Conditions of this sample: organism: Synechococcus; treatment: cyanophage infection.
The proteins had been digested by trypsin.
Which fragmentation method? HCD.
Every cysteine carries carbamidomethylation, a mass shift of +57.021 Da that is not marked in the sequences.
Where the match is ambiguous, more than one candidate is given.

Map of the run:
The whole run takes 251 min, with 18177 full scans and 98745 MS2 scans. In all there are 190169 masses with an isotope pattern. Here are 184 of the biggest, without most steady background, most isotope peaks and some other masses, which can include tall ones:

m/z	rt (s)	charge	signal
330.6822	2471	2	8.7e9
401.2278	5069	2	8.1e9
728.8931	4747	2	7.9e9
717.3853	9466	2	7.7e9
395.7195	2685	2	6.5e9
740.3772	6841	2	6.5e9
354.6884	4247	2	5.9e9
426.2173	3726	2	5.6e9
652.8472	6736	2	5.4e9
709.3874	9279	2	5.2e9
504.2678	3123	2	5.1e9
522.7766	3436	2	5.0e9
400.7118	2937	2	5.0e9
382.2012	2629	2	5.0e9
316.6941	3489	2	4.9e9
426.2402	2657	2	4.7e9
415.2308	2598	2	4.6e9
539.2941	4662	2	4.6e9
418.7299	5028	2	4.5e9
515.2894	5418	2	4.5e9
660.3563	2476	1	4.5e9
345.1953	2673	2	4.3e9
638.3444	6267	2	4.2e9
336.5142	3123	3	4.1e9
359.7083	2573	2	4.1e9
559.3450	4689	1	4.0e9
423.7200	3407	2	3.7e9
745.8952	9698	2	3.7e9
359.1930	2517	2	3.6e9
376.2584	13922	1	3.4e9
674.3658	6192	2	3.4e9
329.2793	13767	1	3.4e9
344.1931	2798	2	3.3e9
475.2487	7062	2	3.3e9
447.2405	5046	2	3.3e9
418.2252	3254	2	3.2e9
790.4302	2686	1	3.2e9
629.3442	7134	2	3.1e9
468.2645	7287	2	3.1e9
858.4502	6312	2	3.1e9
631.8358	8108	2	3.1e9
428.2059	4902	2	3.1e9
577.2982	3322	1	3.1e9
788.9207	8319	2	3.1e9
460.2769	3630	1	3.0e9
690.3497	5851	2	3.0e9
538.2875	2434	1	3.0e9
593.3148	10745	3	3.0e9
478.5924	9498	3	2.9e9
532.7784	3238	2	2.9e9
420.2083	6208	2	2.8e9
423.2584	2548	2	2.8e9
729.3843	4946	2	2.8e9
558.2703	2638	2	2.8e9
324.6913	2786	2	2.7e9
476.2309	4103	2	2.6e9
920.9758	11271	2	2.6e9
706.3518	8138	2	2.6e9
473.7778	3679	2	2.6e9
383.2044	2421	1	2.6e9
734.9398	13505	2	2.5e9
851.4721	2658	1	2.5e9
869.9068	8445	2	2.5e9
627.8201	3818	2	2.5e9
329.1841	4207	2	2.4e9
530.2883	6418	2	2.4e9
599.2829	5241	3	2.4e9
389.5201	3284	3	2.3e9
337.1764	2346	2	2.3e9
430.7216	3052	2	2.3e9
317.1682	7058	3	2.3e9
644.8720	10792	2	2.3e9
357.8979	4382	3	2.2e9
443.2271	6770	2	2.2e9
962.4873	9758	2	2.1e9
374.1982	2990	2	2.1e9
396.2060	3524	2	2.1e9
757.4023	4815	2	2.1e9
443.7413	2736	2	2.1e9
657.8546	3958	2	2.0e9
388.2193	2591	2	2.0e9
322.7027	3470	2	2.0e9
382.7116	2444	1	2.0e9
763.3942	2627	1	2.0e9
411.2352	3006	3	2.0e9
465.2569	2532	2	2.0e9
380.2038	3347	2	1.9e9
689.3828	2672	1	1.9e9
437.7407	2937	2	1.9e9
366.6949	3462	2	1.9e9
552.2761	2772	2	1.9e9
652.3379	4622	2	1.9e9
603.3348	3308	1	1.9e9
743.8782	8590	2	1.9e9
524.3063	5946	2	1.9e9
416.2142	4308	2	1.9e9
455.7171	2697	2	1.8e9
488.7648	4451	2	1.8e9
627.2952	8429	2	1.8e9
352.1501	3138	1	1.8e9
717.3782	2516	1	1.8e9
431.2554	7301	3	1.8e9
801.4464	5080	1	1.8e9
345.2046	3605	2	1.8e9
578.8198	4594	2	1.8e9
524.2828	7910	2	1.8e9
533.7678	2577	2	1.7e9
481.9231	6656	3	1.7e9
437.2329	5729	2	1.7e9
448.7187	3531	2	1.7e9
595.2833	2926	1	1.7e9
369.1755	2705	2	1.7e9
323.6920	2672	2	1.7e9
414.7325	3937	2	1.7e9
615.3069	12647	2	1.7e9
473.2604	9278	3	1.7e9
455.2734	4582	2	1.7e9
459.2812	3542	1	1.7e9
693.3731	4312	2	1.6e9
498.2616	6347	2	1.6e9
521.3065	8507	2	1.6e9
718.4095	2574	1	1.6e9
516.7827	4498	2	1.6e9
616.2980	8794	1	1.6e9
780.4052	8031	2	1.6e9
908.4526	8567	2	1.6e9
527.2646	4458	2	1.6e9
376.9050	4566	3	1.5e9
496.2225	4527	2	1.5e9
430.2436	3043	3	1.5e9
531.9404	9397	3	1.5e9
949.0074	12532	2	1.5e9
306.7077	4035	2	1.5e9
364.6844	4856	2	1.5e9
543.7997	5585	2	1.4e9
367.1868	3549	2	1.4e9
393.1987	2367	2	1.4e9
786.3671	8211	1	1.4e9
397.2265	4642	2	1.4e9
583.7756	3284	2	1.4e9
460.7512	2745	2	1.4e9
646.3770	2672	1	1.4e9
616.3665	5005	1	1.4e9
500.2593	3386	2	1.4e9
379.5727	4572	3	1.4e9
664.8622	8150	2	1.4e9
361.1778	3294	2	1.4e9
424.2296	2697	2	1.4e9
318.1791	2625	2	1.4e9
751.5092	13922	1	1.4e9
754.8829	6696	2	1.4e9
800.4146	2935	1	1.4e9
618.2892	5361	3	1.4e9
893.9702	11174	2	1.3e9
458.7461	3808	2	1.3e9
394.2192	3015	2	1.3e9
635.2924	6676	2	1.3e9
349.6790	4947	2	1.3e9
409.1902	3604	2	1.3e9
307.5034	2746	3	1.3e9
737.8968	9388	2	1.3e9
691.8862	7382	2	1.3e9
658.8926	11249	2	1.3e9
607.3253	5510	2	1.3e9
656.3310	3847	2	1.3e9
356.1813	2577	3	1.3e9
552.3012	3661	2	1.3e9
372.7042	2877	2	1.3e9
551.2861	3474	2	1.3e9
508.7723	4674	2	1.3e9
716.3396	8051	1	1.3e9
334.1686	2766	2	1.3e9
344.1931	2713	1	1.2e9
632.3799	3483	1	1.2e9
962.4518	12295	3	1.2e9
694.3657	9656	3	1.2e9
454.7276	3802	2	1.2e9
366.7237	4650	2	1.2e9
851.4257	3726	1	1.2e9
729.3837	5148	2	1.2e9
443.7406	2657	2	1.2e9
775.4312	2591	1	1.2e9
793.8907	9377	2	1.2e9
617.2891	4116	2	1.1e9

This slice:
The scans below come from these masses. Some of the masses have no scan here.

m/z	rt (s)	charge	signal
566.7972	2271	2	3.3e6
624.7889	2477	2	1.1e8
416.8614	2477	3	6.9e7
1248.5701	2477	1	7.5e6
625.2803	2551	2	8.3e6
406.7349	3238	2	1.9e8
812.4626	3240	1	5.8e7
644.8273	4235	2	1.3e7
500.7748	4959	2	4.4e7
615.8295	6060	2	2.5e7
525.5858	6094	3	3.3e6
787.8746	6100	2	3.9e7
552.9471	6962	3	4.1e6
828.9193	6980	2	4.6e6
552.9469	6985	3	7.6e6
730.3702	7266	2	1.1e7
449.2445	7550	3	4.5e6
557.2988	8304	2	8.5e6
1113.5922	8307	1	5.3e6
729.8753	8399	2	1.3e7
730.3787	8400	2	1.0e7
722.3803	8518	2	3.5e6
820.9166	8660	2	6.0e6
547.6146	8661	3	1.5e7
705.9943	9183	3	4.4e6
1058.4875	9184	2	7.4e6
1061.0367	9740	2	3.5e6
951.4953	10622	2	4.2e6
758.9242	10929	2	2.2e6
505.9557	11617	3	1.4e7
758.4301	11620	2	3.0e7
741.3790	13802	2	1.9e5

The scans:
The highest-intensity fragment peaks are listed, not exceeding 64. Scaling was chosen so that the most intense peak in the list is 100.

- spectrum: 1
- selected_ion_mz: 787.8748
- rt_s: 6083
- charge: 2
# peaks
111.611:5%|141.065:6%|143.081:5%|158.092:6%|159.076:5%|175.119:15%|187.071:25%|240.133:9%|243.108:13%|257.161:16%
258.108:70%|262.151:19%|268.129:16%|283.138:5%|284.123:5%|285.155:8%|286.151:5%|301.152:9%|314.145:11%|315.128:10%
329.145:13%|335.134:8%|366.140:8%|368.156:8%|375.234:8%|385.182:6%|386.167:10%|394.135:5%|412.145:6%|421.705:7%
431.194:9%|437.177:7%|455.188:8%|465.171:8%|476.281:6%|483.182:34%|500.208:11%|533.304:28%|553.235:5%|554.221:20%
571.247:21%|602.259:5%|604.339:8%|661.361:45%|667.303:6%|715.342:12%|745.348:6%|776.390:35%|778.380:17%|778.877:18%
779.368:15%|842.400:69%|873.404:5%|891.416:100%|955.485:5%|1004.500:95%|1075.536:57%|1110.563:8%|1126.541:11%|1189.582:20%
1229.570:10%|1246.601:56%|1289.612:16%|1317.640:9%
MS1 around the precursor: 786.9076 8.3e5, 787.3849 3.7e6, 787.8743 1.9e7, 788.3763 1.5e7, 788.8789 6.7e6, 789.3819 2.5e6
Assigned peaks:
mz,ion
891.416,y9
1004.500,y10
258.108,b3
1075.536,y11
1246.601,y13
661.361,y7
776.390,y8
483.182,b6-NH3
533.304,y5
187.071,b2
571.247,b7
554.221,b7-NH3
1189.582,y12
262.151,y2
175.119,y1
243.108,internal AGN
329.145,b4
500.208,b6
314.145,internal AAGN
1229.570,y13-NH3
315.128,internal DAAG
386.167,b5
301.152,a4
1317.640,y14
368.156,b5-H2O
375.234,y3
604.339,y6
158.092,y1-NH3
667.303,b8-NH3
476.281,y4
873.404,y9-H2O
143.081,internal AA
159.076,a2
553.235,b7-H2O
Top candidate: ADAAGNALDDGAGTISR 99%

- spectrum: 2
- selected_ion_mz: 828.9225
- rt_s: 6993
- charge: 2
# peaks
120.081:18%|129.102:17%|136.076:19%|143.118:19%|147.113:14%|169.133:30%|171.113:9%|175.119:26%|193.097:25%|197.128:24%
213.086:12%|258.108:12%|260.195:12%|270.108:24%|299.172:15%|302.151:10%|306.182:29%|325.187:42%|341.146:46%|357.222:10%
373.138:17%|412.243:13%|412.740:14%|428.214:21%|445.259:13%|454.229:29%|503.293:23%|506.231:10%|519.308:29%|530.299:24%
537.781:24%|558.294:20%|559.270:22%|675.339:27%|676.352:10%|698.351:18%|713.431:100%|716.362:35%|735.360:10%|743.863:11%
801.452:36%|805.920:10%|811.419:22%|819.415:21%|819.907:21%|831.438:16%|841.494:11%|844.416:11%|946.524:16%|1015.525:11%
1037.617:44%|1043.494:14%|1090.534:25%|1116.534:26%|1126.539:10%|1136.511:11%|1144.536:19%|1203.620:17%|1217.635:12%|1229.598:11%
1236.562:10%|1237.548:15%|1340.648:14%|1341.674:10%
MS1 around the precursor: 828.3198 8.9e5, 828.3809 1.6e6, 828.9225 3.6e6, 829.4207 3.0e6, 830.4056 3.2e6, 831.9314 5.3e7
Assigned peaks:
mz,ion
1116.534,y10
811.419,y7-H2O
819.907,prec-H2O^2
428.214,b4
143.118,a2
129.102,y1-H2O
299.172,b3
147.113,y1
1340.648,y12-H2O
260.195,y2
743.863,y13^2
171.113,b2
Top candidate: AVQEITADM(ox)HGLDLK 90%

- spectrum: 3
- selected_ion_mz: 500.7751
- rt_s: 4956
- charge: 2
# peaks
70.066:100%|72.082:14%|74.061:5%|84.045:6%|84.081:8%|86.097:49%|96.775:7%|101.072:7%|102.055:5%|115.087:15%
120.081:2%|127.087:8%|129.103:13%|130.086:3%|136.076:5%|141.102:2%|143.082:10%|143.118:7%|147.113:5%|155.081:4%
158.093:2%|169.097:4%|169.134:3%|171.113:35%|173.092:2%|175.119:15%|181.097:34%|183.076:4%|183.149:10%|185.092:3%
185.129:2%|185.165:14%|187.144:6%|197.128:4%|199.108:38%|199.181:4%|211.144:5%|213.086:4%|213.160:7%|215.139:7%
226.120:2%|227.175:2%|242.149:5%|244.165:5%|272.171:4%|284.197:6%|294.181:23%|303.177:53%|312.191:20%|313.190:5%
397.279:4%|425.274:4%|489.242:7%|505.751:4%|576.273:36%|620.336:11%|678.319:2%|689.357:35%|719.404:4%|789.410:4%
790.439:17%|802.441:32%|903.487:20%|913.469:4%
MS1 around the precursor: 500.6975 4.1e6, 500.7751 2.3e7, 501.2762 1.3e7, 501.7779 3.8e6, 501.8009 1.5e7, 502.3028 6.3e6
Assigned peaks:
mz,ion
70.066,immonium P
303.177,y2
86.097,immonium L/I
199.108,b2
576.273,y5
689.357,y6
171.113,a2
181.097,b2-H2O
802.441,y7
294.181,b3-H2O
312.191,b3
903.487,y8
175.119,y1
215.139,internal TL
489.242,y4
101.072,immonium Q
284.197,a3
84.045,immonium Q-NH3
187.144,internal TL-CO
74.061,immonium T
397.279,a4
425.274,b4
197.128,internal TL-H2O
199.181,internal LL-CO
227.175,internal LL
158.093,y1-NH3
Top candidate: PTLLSADQR 99%

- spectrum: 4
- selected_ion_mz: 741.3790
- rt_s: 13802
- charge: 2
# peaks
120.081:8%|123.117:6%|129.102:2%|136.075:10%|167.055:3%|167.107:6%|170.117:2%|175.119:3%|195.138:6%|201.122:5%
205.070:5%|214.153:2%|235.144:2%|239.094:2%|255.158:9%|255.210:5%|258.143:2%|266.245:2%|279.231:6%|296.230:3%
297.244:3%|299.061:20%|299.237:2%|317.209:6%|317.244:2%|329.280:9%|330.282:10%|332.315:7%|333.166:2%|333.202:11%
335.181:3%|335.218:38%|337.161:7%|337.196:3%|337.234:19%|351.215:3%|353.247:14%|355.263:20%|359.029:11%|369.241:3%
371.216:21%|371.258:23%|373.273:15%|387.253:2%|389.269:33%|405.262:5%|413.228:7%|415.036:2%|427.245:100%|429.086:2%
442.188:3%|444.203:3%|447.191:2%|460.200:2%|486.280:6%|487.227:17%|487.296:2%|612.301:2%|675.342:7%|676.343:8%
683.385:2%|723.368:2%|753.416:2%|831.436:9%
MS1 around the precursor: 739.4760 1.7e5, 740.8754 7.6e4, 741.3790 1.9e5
Assigned peaks: no ion series assigned
Top candidate: no reliable match

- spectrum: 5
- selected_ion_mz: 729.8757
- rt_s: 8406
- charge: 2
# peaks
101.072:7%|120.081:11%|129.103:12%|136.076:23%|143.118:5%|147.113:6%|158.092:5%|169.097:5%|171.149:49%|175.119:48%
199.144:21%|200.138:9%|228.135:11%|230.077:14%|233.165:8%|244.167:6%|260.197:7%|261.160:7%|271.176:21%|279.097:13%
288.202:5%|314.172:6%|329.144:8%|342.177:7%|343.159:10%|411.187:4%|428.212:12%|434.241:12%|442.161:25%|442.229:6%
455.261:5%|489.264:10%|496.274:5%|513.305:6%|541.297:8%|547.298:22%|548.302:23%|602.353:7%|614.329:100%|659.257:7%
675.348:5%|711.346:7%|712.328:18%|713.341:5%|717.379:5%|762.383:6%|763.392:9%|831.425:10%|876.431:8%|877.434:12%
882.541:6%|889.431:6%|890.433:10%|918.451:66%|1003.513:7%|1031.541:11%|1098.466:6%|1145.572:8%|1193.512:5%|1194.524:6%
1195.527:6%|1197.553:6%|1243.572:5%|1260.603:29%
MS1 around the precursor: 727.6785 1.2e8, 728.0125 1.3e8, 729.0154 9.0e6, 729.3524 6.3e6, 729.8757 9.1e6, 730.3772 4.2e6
Assigned peaks:
mz,ion
918.451,y8
171.149,a2
1260.603,y11
199.144,b2
428.212,b4
129.103,y1-H2O
1031.541,y9
489.264,y4
343.159,internal DNI
831.425,y7
541.297,b5
329.144,internal VDN
1145.572,y10
602.353,y5
260.197,y2
314.172,b3
147.113,y1
513.305,a5
442.229,internal VDNI
1243.572,y11-NH3
717.379,y6
411.187,b4-NH3
Top candidate: VVDNISNDINDLK 99%

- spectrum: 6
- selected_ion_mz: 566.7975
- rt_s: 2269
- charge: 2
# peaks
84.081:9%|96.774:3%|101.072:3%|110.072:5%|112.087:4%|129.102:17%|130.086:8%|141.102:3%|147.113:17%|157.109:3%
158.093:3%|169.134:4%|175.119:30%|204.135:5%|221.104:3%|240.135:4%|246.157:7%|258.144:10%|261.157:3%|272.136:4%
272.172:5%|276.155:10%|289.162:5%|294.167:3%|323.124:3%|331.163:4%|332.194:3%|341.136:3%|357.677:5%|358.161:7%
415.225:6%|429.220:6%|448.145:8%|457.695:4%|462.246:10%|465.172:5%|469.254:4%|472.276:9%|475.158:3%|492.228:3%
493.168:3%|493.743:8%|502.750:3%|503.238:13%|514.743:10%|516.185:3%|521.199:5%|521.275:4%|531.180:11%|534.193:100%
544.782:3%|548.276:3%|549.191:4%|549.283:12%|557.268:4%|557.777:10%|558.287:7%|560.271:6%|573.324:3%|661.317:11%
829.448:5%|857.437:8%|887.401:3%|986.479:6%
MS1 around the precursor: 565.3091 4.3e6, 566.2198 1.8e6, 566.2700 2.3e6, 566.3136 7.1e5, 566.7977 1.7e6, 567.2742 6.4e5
Assigned peaks:
mz,ion
129.102,y1-H2O
147.113,y1
661.317,b5
258.144,y2-H2O
276.155,y2
84.081,immonium K-NH3
472.276,y4
493.743,b8^2
130.086,y1-NH3
857.437,b7
558.287,prec-NH3^2
560.271,b4
986.479,b8
429.220,b7^2
829.448,a7
110.072,immonium H
112.087,immonium R-NH3
331.163,b5^2
573.324,y5
294.167,b2
Top candidate: RHHETPVEK 98%

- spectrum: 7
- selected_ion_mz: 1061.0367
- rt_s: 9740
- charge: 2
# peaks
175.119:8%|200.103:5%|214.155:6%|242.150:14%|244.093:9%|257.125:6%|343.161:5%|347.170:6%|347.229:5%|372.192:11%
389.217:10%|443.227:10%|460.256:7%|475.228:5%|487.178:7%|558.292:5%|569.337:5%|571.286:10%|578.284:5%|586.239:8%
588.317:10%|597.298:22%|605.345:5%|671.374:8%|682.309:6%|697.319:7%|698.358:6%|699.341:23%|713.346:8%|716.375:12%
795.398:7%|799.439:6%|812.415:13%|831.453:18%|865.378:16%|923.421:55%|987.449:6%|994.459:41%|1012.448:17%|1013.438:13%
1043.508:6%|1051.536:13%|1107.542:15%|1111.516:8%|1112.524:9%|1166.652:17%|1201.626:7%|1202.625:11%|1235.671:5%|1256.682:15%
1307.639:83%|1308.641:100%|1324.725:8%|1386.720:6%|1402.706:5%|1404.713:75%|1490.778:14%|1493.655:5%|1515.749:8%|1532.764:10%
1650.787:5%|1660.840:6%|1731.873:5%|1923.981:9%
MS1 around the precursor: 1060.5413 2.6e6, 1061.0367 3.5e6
Assigned peaks:
mz,ion
1404.713,y14
923.421,y9
699.341,b6-H2O
597.298,y5
372.192,b3-H2O
571.286,b5-H2O
1532.764,y15
443.227,b4-H2O
244.093,internal GN(deam)A
1515.749,y15-NH3
175.119,y1
460.256,internal LFAQ
1386.720,y14-H2O
347.170,internal FAQ
1660.840,y16
1731.873,y17
475.228,internal FAQQ
Top candidate: ELFAQQPALISPGGN(deam)AYTSR 85%

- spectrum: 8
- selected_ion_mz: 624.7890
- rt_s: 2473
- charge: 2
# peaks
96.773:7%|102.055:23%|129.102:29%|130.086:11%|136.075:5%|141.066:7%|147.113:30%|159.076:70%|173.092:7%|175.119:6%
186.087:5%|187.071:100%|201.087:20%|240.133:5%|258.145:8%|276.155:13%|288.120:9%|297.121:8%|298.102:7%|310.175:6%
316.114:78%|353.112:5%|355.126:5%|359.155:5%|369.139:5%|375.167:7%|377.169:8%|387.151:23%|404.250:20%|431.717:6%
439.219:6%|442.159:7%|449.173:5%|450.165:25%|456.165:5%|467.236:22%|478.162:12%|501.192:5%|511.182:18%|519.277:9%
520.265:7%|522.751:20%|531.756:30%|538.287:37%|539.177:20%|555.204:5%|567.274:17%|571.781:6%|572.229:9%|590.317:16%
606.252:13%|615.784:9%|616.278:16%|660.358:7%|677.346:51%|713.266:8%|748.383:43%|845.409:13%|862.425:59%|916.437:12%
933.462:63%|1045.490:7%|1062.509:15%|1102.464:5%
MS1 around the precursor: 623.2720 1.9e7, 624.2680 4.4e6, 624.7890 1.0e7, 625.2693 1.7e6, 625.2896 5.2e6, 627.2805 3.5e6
Assigned peaks:
mz,ion
187.071,b2
316.114,b3
159.076,a2
933.462,y9
862.425,y8
677.346,y6
748.383,y7
147.113,y1
531.756,y10^2
129.102,y1-H2O
387.151,b4
102.055,immonium E
467.236,y9^2
404.250,y3
201.087,internal AE
522.751,y10-H2O^2
567.274,y11^2
616.278,prec-NH3^2
590.317,y5
1062.509,y10
276.155,y2
916.437,y9-NH3
130.086,y1-NH3
519.277,y4
615.784,prec-H2O^2
288.120,a3
572.229,b6
258.145,y2-H2O
298.102,b3-H2O
173.092,internal AE-CO
431.717,y8^2
186.087,internal AN
555.204,b6-NH3
1102.464,b11
359.155,a4
501.192,b5
369.139,b4-H2O
Top candidate: DAEANASADKEK 99%

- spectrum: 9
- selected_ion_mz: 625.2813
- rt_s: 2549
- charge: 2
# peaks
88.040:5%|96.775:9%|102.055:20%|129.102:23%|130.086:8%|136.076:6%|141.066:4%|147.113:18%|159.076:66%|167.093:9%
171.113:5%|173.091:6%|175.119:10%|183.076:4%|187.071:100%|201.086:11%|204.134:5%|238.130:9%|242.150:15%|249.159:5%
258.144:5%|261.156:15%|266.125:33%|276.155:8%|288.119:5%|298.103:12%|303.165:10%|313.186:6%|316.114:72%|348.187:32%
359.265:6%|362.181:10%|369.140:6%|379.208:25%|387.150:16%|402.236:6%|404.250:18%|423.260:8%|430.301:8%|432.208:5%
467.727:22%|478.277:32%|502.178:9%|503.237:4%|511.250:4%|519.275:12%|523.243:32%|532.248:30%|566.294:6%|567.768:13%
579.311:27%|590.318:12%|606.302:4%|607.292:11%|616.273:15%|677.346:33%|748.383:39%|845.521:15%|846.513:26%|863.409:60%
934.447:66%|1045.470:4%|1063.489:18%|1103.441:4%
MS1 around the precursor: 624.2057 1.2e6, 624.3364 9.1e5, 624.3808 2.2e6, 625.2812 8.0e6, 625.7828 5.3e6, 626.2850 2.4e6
Against scan 8, the neutral mass is about 0.98 Da heavier. The peaks in common include scan 8's b4, y1, y2, y3, y4, y5, y6 and y7. Shifted by that mass, divided by the ion's charge: that scan's b5 to 502.178, b11 to 1103.441, y8 to 863.409, y8^2 to 432.208, y9 to 934.447.
Assigned peaks:
mz,ion
187.071,b2
316.114,b3
159.076,a2
934.447,y9
863.409,y8
748.383,y7
677.346,y6
523.243,y10-H2O^2
532.248,y10^2
129.102,y1-H2O
467.727,y9^2
102.055,immonium E
1063.489,y10
404.250,y3
147.113,y1
387.150,b4
616.273,prec-H2O^2
567.768,y11^2
519.275,y4
590.318,y5
298.103,b3-H2O
201.086,internal AE
502.178,b5
130.086,y1-NH3
276.155,y2
173.091,internal AE-CO
369.140,b4-H2O
432.208,y8^2
258.144,y2-H2O
288.119,a3
88.040,a1
183.076,internal AE-H2O
1045.470,y10-H2O
1103.441,b11
Top candidate: DAEAN(deam)ASADKEK 99%

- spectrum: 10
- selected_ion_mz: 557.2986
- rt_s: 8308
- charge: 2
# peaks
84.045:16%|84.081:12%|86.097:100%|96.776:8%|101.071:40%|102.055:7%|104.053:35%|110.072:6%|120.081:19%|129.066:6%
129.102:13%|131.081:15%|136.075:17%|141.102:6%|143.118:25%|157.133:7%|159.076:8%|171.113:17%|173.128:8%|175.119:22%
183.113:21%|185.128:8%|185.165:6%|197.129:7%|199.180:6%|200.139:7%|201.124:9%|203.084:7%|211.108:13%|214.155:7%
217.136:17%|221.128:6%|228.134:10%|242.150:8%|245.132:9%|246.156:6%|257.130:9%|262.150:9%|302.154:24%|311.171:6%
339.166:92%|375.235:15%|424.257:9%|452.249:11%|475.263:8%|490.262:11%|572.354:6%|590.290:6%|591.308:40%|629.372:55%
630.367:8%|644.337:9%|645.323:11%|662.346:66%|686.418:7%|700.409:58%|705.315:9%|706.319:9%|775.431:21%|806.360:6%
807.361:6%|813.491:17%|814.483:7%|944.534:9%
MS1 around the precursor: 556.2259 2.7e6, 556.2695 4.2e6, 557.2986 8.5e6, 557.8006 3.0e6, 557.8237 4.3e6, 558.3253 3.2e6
Assigned peaks:
mz,ion
86.097,immonium L/I
339.166,b3
662.346,y6
101.071,immonium Q
591.308,y5
175.119,y1
183.113,a2
775.431,y7
84.045,a1
375.235,y3
211.108,b2
490.262,y4
645.323,y6-NH3
452.249,b4
228.134,internal VQ
424.257,a4
201.124,internal IS
262.150,y2
644.337,y6-H2O
185.128,internal IA
173.128,internal IS-CO
242.150,internal QI
200.139,internal VQ-CO
214.155,internal QI-CO
157.133,internal IA-CO
311.171,a3
Top candidate: (pyro)-QVQIATDISR 99%

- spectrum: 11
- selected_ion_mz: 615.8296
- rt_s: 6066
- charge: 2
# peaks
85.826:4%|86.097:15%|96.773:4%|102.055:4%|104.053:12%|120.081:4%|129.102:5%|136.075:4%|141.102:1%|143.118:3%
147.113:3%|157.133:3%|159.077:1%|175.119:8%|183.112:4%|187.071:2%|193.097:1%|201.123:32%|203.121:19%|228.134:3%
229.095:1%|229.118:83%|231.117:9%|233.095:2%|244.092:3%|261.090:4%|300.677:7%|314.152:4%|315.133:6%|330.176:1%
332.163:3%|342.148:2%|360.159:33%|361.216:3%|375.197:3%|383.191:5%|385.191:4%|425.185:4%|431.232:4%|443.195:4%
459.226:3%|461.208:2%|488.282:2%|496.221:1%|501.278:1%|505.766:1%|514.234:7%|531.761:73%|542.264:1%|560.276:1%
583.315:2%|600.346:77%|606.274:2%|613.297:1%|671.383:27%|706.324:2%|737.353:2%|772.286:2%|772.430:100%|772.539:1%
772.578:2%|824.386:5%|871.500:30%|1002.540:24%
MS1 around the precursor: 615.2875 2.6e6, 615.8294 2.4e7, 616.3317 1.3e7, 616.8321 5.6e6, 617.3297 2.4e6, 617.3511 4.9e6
Assigned peaks:
mz,ion
772.430,y8
229.118,b2
600.346,y6
360.159,b3
201.123,a2
871.500,y9
671.383,y7
1002.540,y10
203.121,internal MV-CO
104.053,immonium M
231.117,internal MV
175.119,y1
300.677,y6^2
102.055,immonium E
261.090,internal EM
431.232,a4
332.163,a3
459.226,b4
361.216,y3
233.095,internal EM-CO
583.315,y6-NH3
342.148,b3-H2O
461.208,internal EMVT
159.077,internal AS
542.264,b5-H2O
613.297,b6-H2O
560.276,b5
Top candidate: VEMVTAPAASVR 99%

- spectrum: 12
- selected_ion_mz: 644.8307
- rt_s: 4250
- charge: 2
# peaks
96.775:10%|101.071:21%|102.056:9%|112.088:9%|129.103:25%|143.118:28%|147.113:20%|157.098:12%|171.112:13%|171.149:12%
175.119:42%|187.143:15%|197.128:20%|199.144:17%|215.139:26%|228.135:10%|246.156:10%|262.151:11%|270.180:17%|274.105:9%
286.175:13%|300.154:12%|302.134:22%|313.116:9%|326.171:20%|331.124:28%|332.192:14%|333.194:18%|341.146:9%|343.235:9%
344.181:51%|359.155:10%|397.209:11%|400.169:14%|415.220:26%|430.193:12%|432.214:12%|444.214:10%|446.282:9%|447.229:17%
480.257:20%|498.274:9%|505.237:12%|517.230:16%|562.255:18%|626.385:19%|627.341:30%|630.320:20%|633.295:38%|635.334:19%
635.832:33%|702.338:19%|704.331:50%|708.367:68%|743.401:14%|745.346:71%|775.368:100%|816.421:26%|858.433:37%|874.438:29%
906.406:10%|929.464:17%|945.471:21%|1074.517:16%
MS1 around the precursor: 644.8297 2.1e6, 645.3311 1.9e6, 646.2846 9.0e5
Assigned peaks:
mz,ion
775.368,y8
344.181,b3
704.331,y7
175.119,y1
633.295,y6
874.438,y9
331.124,internal DSQ
415.220,b4
215.139,b2
302.134,internal TEA
101.071,immonium Q
945.471,y10
326.171,b3-H2O
197.128,b2-H2O
562.255,y5
447.229,y4
929.464,b10
1074.517,y11
187.143,a2
300.154,internal EAV
397.209,b4-H2O
274.105,internal ADS
313.116,internal DSQ-H2O
112.088,immonium R-NH3
102.056,immonium E
Top candidate: LTEAVAAADSQGR 99%

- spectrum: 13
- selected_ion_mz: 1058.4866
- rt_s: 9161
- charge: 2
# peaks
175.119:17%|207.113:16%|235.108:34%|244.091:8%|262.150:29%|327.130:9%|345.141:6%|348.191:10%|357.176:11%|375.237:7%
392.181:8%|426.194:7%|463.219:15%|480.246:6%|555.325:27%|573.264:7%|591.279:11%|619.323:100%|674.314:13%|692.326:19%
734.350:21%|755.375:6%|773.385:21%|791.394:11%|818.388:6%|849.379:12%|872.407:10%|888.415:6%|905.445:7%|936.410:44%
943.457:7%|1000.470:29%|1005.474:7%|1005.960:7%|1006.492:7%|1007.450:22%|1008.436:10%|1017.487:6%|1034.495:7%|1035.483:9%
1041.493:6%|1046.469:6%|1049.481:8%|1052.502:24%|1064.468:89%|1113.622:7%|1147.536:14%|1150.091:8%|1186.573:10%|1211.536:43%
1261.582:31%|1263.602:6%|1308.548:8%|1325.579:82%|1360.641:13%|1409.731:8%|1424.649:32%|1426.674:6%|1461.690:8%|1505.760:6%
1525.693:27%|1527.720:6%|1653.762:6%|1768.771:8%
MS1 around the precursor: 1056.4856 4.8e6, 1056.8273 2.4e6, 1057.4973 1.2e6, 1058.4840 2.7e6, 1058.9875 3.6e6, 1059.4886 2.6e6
Assigned peaks:
mz,ion
619.323,y5
1064.468,y10
1325.579,y12
936.410,y8
1211.536,y11
235.108,b2
1424.649,y13
1261.582,y12-CH4SO
1000.470,y10-CH4SO
262.150,y2
1525.693,y14
555.325,y5-CH4SO
1052.502,b9
1007.450,y9
734.350,y6
773.385,b7-H2O
692.326,b6
175.119,y1
207.113,a2
463.219,b4
1147.536,y11-CH4SO
674.314,b6-H2O
1360.641,y13-CH4SO
849.379,y7
791.394,b7
357.176,internal LDQ
591.279,b5
872.407,y8-CH4SO
348.191,b3
1035.483,b9-NH3
327.130,internal DQT-H2O
1461.690,y14-CH4SO
1049.481,prec-H2O^2
392.181,internal YLD
1308.548,y12-NH3
244.091,internal DQ
1768.771,y16
573.264,b5-H2O
905.445,b8
375.237,y3
1034.495,b9-H2O
345.141,internal DQT
888.415,b8-NH3
1653.762,y15
Top candidate: AYLDQTVNFGASDDPM(ox)ISR 99%

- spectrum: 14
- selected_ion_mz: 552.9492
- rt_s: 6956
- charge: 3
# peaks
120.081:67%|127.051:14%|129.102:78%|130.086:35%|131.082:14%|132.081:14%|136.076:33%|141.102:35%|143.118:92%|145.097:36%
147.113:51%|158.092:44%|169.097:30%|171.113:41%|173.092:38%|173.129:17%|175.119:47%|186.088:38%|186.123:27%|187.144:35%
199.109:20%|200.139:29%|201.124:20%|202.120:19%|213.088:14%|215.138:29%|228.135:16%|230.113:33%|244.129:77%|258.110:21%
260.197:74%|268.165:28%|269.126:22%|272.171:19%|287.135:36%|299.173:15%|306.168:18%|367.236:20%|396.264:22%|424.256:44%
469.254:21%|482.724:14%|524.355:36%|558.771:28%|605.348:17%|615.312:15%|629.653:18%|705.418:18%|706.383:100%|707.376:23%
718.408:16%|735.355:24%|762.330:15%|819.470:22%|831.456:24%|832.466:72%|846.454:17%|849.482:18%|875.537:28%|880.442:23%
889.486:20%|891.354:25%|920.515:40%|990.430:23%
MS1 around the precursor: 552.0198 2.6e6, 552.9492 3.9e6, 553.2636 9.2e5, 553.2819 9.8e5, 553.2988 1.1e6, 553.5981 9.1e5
The same neutral mass as scan 2, at another charge. Recurring here: that scan's b2, b3, y1 and y2.
Assigned peaks:
mz,ion
143.118,a2
129.102,y1-H2O
260.197,y2
147.113,y1
171.113,b2
130.086,y1-NH3
558.771,y10^2
735.355,y13-NH3^2
615.312,y11^2
299.173,b3
Top candidate: AVQEITADM(ox)HGLDLK 90%

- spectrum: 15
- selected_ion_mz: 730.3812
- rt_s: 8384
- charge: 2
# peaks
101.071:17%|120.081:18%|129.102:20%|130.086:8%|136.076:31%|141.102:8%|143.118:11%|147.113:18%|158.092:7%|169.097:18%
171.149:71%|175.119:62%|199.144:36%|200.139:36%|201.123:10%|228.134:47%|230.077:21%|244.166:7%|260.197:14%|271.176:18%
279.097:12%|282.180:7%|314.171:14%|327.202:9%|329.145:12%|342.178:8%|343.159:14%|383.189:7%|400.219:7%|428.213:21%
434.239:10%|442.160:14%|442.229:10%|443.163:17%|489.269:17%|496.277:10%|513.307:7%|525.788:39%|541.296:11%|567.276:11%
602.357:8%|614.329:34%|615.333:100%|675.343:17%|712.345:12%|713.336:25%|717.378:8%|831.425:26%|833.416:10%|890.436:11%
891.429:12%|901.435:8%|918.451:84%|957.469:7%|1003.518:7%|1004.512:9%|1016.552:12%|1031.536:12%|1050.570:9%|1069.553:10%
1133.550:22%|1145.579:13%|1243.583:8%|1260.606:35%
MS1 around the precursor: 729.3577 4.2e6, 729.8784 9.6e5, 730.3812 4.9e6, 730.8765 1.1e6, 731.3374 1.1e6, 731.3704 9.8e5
Assigned peaks:
mz,ion
918.451,y8
171.149,a2
199.144,b2
1260.606,y11
831.425,y7
428.213,b4
129.102,y1-H2O
147.113,y1
489.269,y4
314.171,b3
260.197,y2
343.159,internal DNI
1145.579,y10
1031.536,y9
329.145,internal VDN
541.296,b5
442.229,internal VDNI
717.378,y6
1243.583,y11-NH3
602.357,y5
130.086,y1-NH3
400.219,a4
Top candidate: VVDNISNDINDLK via the M+1 peak 90%

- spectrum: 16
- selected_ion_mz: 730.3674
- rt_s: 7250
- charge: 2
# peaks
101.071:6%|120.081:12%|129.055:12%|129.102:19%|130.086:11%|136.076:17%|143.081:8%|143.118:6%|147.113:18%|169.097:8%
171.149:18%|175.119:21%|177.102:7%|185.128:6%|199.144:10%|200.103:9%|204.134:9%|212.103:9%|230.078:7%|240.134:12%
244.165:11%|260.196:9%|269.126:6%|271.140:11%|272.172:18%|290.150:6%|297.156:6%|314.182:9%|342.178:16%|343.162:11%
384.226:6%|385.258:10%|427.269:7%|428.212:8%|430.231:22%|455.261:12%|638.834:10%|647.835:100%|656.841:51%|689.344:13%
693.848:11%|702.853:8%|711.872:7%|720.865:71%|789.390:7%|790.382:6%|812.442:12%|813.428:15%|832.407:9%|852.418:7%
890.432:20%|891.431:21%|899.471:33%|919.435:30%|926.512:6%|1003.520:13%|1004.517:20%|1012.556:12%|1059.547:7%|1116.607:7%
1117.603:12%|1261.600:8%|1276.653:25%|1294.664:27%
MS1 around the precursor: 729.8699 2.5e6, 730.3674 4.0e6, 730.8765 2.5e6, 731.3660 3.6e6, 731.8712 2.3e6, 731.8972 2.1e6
Assigned peaks:
mz,ion
919.435,y8
129.102,y1-H2O
147.113,y1
171.149,a2
130.086,y1-NH3
199.144,b2
260.196,y2
832.407,y7
1261.600,y11
428.212,b4
Top candidate: VVDNISN(deam)DINDLK 50% or VVDNISNDIN(deam)DLK 35%
These differ only in where the modification sits.

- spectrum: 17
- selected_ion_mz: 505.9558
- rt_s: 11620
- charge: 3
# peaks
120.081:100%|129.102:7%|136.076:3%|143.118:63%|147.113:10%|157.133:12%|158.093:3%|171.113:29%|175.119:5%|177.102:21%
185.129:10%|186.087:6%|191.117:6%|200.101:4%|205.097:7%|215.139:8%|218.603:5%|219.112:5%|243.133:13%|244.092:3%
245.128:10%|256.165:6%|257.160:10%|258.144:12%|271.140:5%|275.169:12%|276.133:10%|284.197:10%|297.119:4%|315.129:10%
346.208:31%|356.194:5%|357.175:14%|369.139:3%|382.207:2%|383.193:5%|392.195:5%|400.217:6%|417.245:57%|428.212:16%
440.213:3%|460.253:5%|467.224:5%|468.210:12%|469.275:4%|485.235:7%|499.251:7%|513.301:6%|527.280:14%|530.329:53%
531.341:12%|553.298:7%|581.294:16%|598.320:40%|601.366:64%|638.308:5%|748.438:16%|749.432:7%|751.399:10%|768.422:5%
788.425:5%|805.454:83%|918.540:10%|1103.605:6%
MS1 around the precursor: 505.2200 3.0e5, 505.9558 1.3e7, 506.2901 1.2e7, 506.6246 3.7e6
Assigned peaks:
mz,ion
120.081,immonium F
805.454,y8
601.366,y6
143.118,a2
417.245,y4
530.329,y5
598.320,b6
346.208,y3
171.113,b2
177.102,internal GF-CO
748.438,y7
581.294,b6-NH3
428.212,internal IENA
527.280,b5
357.175,internal IEN
243.133,internal IE
258.144,y2-NH3
157.133,internal AL-CO
275.169,y2
315.129,internal ENA
751.399,b8-NH3
185.129,internal AL
276.133,internal GFA
147.113,y1
284.197,b3
257.160,y2-H2O
918.540,y9
215.139,internal IE-CO
129.102,y1-H2O
205.097,internal GF
256.165,internal ALA
186.087,internal NA
513.301,y5-NH3
191.117,internal FA-CO
1103.605,y11
400.217,y4-NH3
356.194,internal NALG
768.422,b8
788.425,y8-NH3
219.112,internal FA
271.140,internal AAQ
297.119,internal ENA-H2O
200.101,internal AQ
158.093,internal NA-CO
244.092,internal EN
Top candidate: AVIENALGFALAAQK 99%

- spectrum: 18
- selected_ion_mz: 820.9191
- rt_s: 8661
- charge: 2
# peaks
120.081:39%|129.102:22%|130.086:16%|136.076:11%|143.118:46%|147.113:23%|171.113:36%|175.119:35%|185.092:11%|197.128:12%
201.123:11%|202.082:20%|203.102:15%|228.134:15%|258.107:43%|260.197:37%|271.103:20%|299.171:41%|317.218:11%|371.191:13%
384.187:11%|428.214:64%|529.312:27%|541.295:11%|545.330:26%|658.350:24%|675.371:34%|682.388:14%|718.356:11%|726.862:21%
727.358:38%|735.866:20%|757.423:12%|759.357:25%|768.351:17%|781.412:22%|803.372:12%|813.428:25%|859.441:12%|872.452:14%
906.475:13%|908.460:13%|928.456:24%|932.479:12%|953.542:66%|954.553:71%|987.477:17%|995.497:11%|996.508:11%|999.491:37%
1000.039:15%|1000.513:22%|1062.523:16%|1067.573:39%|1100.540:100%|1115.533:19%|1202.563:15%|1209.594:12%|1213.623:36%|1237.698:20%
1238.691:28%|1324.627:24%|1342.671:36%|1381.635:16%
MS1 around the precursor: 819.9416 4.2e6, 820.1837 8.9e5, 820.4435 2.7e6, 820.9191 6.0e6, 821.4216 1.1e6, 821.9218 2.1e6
Against scan 14, this peptide measures about 16.00 Da lighter. Recurring here: scan 14's b2, b3, y1 and y2.
Assigned peaks:
mz,ion
1100.540,y10
428.214,b4
143.118,a2
258.107,internal QE
299.171,b3
727.358,y13-NH3^2
260.197,y2
999.491,y9
1213.623,y11
171.113,b2
1342.671,y12
545.330,y5
813.428,y7
928.456,y8
147.113,y1
129.102,y1-H2O
726.862,y13-H2O^2
735.866,y13^2
130.086,y1-NH3
1381.635,b13
228.134,internal VQ
682.388,y6
371.191,internal QEI
541.295,b5
Top candidate: AVQEITADMHGLDLK 99%

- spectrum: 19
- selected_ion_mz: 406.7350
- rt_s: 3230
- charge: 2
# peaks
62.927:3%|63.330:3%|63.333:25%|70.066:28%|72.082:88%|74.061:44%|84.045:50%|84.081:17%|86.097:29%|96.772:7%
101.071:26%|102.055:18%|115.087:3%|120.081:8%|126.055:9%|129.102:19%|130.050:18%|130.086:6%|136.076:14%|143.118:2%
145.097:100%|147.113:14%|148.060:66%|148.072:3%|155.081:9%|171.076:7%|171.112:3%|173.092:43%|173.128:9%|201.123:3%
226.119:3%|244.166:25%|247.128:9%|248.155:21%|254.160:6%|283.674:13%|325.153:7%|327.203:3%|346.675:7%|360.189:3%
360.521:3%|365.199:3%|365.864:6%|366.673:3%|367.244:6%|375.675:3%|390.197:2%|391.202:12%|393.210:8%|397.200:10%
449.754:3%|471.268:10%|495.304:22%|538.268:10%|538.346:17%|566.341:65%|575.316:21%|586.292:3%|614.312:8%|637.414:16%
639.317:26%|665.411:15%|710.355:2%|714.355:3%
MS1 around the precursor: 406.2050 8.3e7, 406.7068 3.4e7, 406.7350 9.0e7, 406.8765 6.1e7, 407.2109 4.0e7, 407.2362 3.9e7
Assigned peaks:
mz,ion
72.082,immonium V
148.060,y1
566.341,b5
84.045,immonium E-H2O
86.097,immonium L/I
70.066,immonium P
101.071,immonium Q
495.304,b4
248.155,b4^2
102.055,immonium E
130.050,y1-H2O
538.346,a5
637.414,a6
665.411,b6
283.674,b5^2
247.128,y2
367.244,b3
254.160,b2
Top candidate: RPIQAVE 95%

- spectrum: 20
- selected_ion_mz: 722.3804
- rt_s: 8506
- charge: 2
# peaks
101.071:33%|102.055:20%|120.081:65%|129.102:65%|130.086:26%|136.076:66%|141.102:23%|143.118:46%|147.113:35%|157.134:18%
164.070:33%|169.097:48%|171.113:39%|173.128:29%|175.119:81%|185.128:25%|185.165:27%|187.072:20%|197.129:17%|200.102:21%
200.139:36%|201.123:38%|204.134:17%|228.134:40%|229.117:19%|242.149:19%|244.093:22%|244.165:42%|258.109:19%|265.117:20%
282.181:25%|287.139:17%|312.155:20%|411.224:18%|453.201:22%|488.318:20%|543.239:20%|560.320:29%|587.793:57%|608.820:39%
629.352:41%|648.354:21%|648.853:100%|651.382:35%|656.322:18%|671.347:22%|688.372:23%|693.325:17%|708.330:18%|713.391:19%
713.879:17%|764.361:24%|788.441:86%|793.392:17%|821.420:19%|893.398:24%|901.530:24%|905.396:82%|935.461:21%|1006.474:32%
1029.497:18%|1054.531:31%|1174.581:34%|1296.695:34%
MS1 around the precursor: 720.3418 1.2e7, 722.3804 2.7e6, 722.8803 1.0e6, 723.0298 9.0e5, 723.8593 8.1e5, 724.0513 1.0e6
Assigned peaks:
mz,ion
788.441,y6
175.119,y1
136.076,immonium Y
629.352,y10^2
651.382,y5
101.071,immonium Q
901.530,y7
543.239,b5
488.318,y4
187.072,b2
713.391,prec-H2O^2
656.322,b6
713.879,prec-NH3^2
793.392,b7
Top candidate: ADLDQIHYSLIR 99%

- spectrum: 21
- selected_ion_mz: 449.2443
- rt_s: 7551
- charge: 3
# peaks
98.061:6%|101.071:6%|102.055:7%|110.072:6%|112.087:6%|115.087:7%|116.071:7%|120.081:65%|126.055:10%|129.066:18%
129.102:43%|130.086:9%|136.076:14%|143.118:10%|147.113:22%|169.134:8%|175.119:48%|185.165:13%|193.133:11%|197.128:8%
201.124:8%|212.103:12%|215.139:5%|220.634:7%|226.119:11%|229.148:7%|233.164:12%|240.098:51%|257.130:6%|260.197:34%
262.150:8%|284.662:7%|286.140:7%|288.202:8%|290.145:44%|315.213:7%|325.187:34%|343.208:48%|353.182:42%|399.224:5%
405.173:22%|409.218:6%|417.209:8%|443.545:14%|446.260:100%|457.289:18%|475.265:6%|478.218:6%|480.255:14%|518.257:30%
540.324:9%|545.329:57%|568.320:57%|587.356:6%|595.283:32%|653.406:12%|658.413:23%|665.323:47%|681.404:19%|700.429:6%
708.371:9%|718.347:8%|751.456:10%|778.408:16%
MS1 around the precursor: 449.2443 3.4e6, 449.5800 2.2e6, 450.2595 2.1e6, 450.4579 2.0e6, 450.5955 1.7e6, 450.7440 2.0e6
Assigned peaks:
mz,ion
120.081,immonium F
568.320,b5
175.119,y1
343.208,b3
665.323,y5
290.145,y2
325.187,internal VPQ
518.257,y4
405.173,y3
681.404,b6
778.408,y6
653.406,a6
540.324,a5
315.213,a3
284.662,b5^2
220.634,b4^2
101.071,immonium Q
112.087,immonium R-NH3
Top candidate: RSVPQIFIDDR 99%

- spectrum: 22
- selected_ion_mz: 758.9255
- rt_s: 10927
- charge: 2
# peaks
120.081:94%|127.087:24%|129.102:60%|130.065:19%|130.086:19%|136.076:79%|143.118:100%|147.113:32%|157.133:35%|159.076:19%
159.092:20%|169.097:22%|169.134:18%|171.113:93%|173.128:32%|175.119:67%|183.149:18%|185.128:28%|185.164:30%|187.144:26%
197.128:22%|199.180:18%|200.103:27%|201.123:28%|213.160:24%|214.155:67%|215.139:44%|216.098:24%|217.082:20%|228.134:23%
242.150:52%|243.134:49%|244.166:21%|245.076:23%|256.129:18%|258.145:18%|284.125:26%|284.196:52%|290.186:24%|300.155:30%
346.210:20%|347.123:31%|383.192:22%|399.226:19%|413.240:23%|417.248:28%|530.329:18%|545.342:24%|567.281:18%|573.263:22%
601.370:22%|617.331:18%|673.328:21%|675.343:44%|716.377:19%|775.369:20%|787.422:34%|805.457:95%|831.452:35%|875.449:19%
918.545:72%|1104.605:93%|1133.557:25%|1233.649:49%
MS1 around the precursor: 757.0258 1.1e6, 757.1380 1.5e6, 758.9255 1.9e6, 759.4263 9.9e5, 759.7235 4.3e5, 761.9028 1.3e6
Against scan 17, this peptide measures about 0.99 Da heavier. The peaks in common include scan 17's b3, y1, y3, y4, y5, y6, y8 and y9. Shifted by that mass: scan 17's y11 to 1104.605.
Assigned peaks:
mz,ion
143.118,a2
805.457,y8
120.081,immonium F
1104.605,y11
171.113,b2
918.545,y9
129.102,y1-H2O
284.196,b3
242.150,internal ALG
1233.649,y12
147.113,y1
300.155,internal N(deam)AL
417.248,y4
413.240,b4
601.370,y6
346.210,y3
130.086,y1-NH3
258.145,y2-NH3
530.329,y5
617.331,y12^2
Top candidate: AVIEN(deam)ALGFALAAQK 98%

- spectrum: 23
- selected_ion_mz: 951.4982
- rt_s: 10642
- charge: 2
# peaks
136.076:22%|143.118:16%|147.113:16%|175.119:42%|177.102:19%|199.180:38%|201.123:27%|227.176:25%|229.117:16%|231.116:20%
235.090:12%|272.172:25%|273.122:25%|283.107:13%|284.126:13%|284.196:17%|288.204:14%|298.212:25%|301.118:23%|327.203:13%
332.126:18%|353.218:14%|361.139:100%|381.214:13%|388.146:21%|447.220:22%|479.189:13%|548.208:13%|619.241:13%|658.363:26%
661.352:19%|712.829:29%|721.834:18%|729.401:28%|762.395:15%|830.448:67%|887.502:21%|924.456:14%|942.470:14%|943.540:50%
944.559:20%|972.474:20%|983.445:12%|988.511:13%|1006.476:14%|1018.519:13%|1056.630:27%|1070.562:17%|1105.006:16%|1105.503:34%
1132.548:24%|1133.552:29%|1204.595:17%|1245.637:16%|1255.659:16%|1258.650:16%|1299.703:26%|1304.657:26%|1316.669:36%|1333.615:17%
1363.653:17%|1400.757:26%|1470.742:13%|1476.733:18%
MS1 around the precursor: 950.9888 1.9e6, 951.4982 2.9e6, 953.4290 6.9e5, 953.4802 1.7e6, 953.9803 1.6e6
Assigned peaks:
mz,ion
175.119,y1
1133.552,y10
284.196,b3
1333.615,y12
1204.595,y11
143.118,a2
924.456,b10-NH3
942.470,prec-H2O^2
1018.519,y9
Top candidate: GLLVSVEAN(deam)GSVEEITQR 60%

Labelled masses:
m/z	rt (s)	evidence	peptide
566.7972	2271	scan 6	RHHETPVEK
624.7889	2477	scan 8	DAEANASADKEK
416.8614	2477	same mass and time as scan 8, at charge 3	DAEANASADKEK
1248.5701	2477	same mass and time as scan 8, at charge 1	DAEANASADKEK
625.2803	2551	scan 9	DAEAN(deam)ASADKEK
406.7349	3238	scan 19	RPIQAVE
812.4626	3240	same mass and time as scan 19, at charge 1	RPIQAVE
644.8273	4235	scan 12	LTEAVAAADSQGR
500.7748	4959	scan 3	PTLLSADQR
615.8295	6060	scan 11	VEMVTAPAASVR
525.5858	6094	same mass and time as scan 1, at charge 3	ADAAGNALDDGAGTISR
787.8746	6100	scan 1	ADAAGNALDDGAGTISR
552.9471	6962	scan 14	AVQEITADM(ox)HGLDLK
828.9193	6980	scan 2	AVQEITADM(ox)HGLDLK
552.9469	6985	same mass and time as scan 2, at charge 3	AVQEITADM(ox)HGLDLK
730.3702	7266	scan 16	VVDNISN(deam)DINDLK (site uncertain)
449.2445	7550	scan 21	RSVPQIFIDDR
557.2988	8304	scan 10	(pyro)-QVQIATDISR
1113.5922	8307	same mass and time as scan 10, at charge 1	(pyro)-QVQIATDISR
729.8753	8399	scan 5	VVDNISNDINDLK
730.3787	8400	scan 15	VVDNISNDINDLK via the M+1 peak
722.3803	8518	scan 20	ADLDQIHYSLIR
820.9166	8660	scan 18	AVQEITADMHGLDLK
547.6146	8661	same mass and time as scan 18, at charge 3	AVQEITADMHGLDLK
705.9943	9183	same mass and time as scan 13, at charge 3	AYLDQTVNFGASDDPM(ox)ISR
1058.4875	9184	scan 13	AYLDQTVNFGASDDPM(ox)ISR
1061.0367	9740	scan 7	ELFAQQPALISPGGN(deam)AYTSR
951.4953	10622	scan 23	GLLVSVEAN(deam)GSVEEITQR (uncertain)
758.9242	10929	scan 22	AVIEN(deam)ALGFALAAQK
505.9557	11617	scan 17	AVIENALGFALAAQK
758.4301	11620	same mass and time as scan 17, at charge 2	AVIENALGFALAAQK
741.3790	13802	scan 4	unknown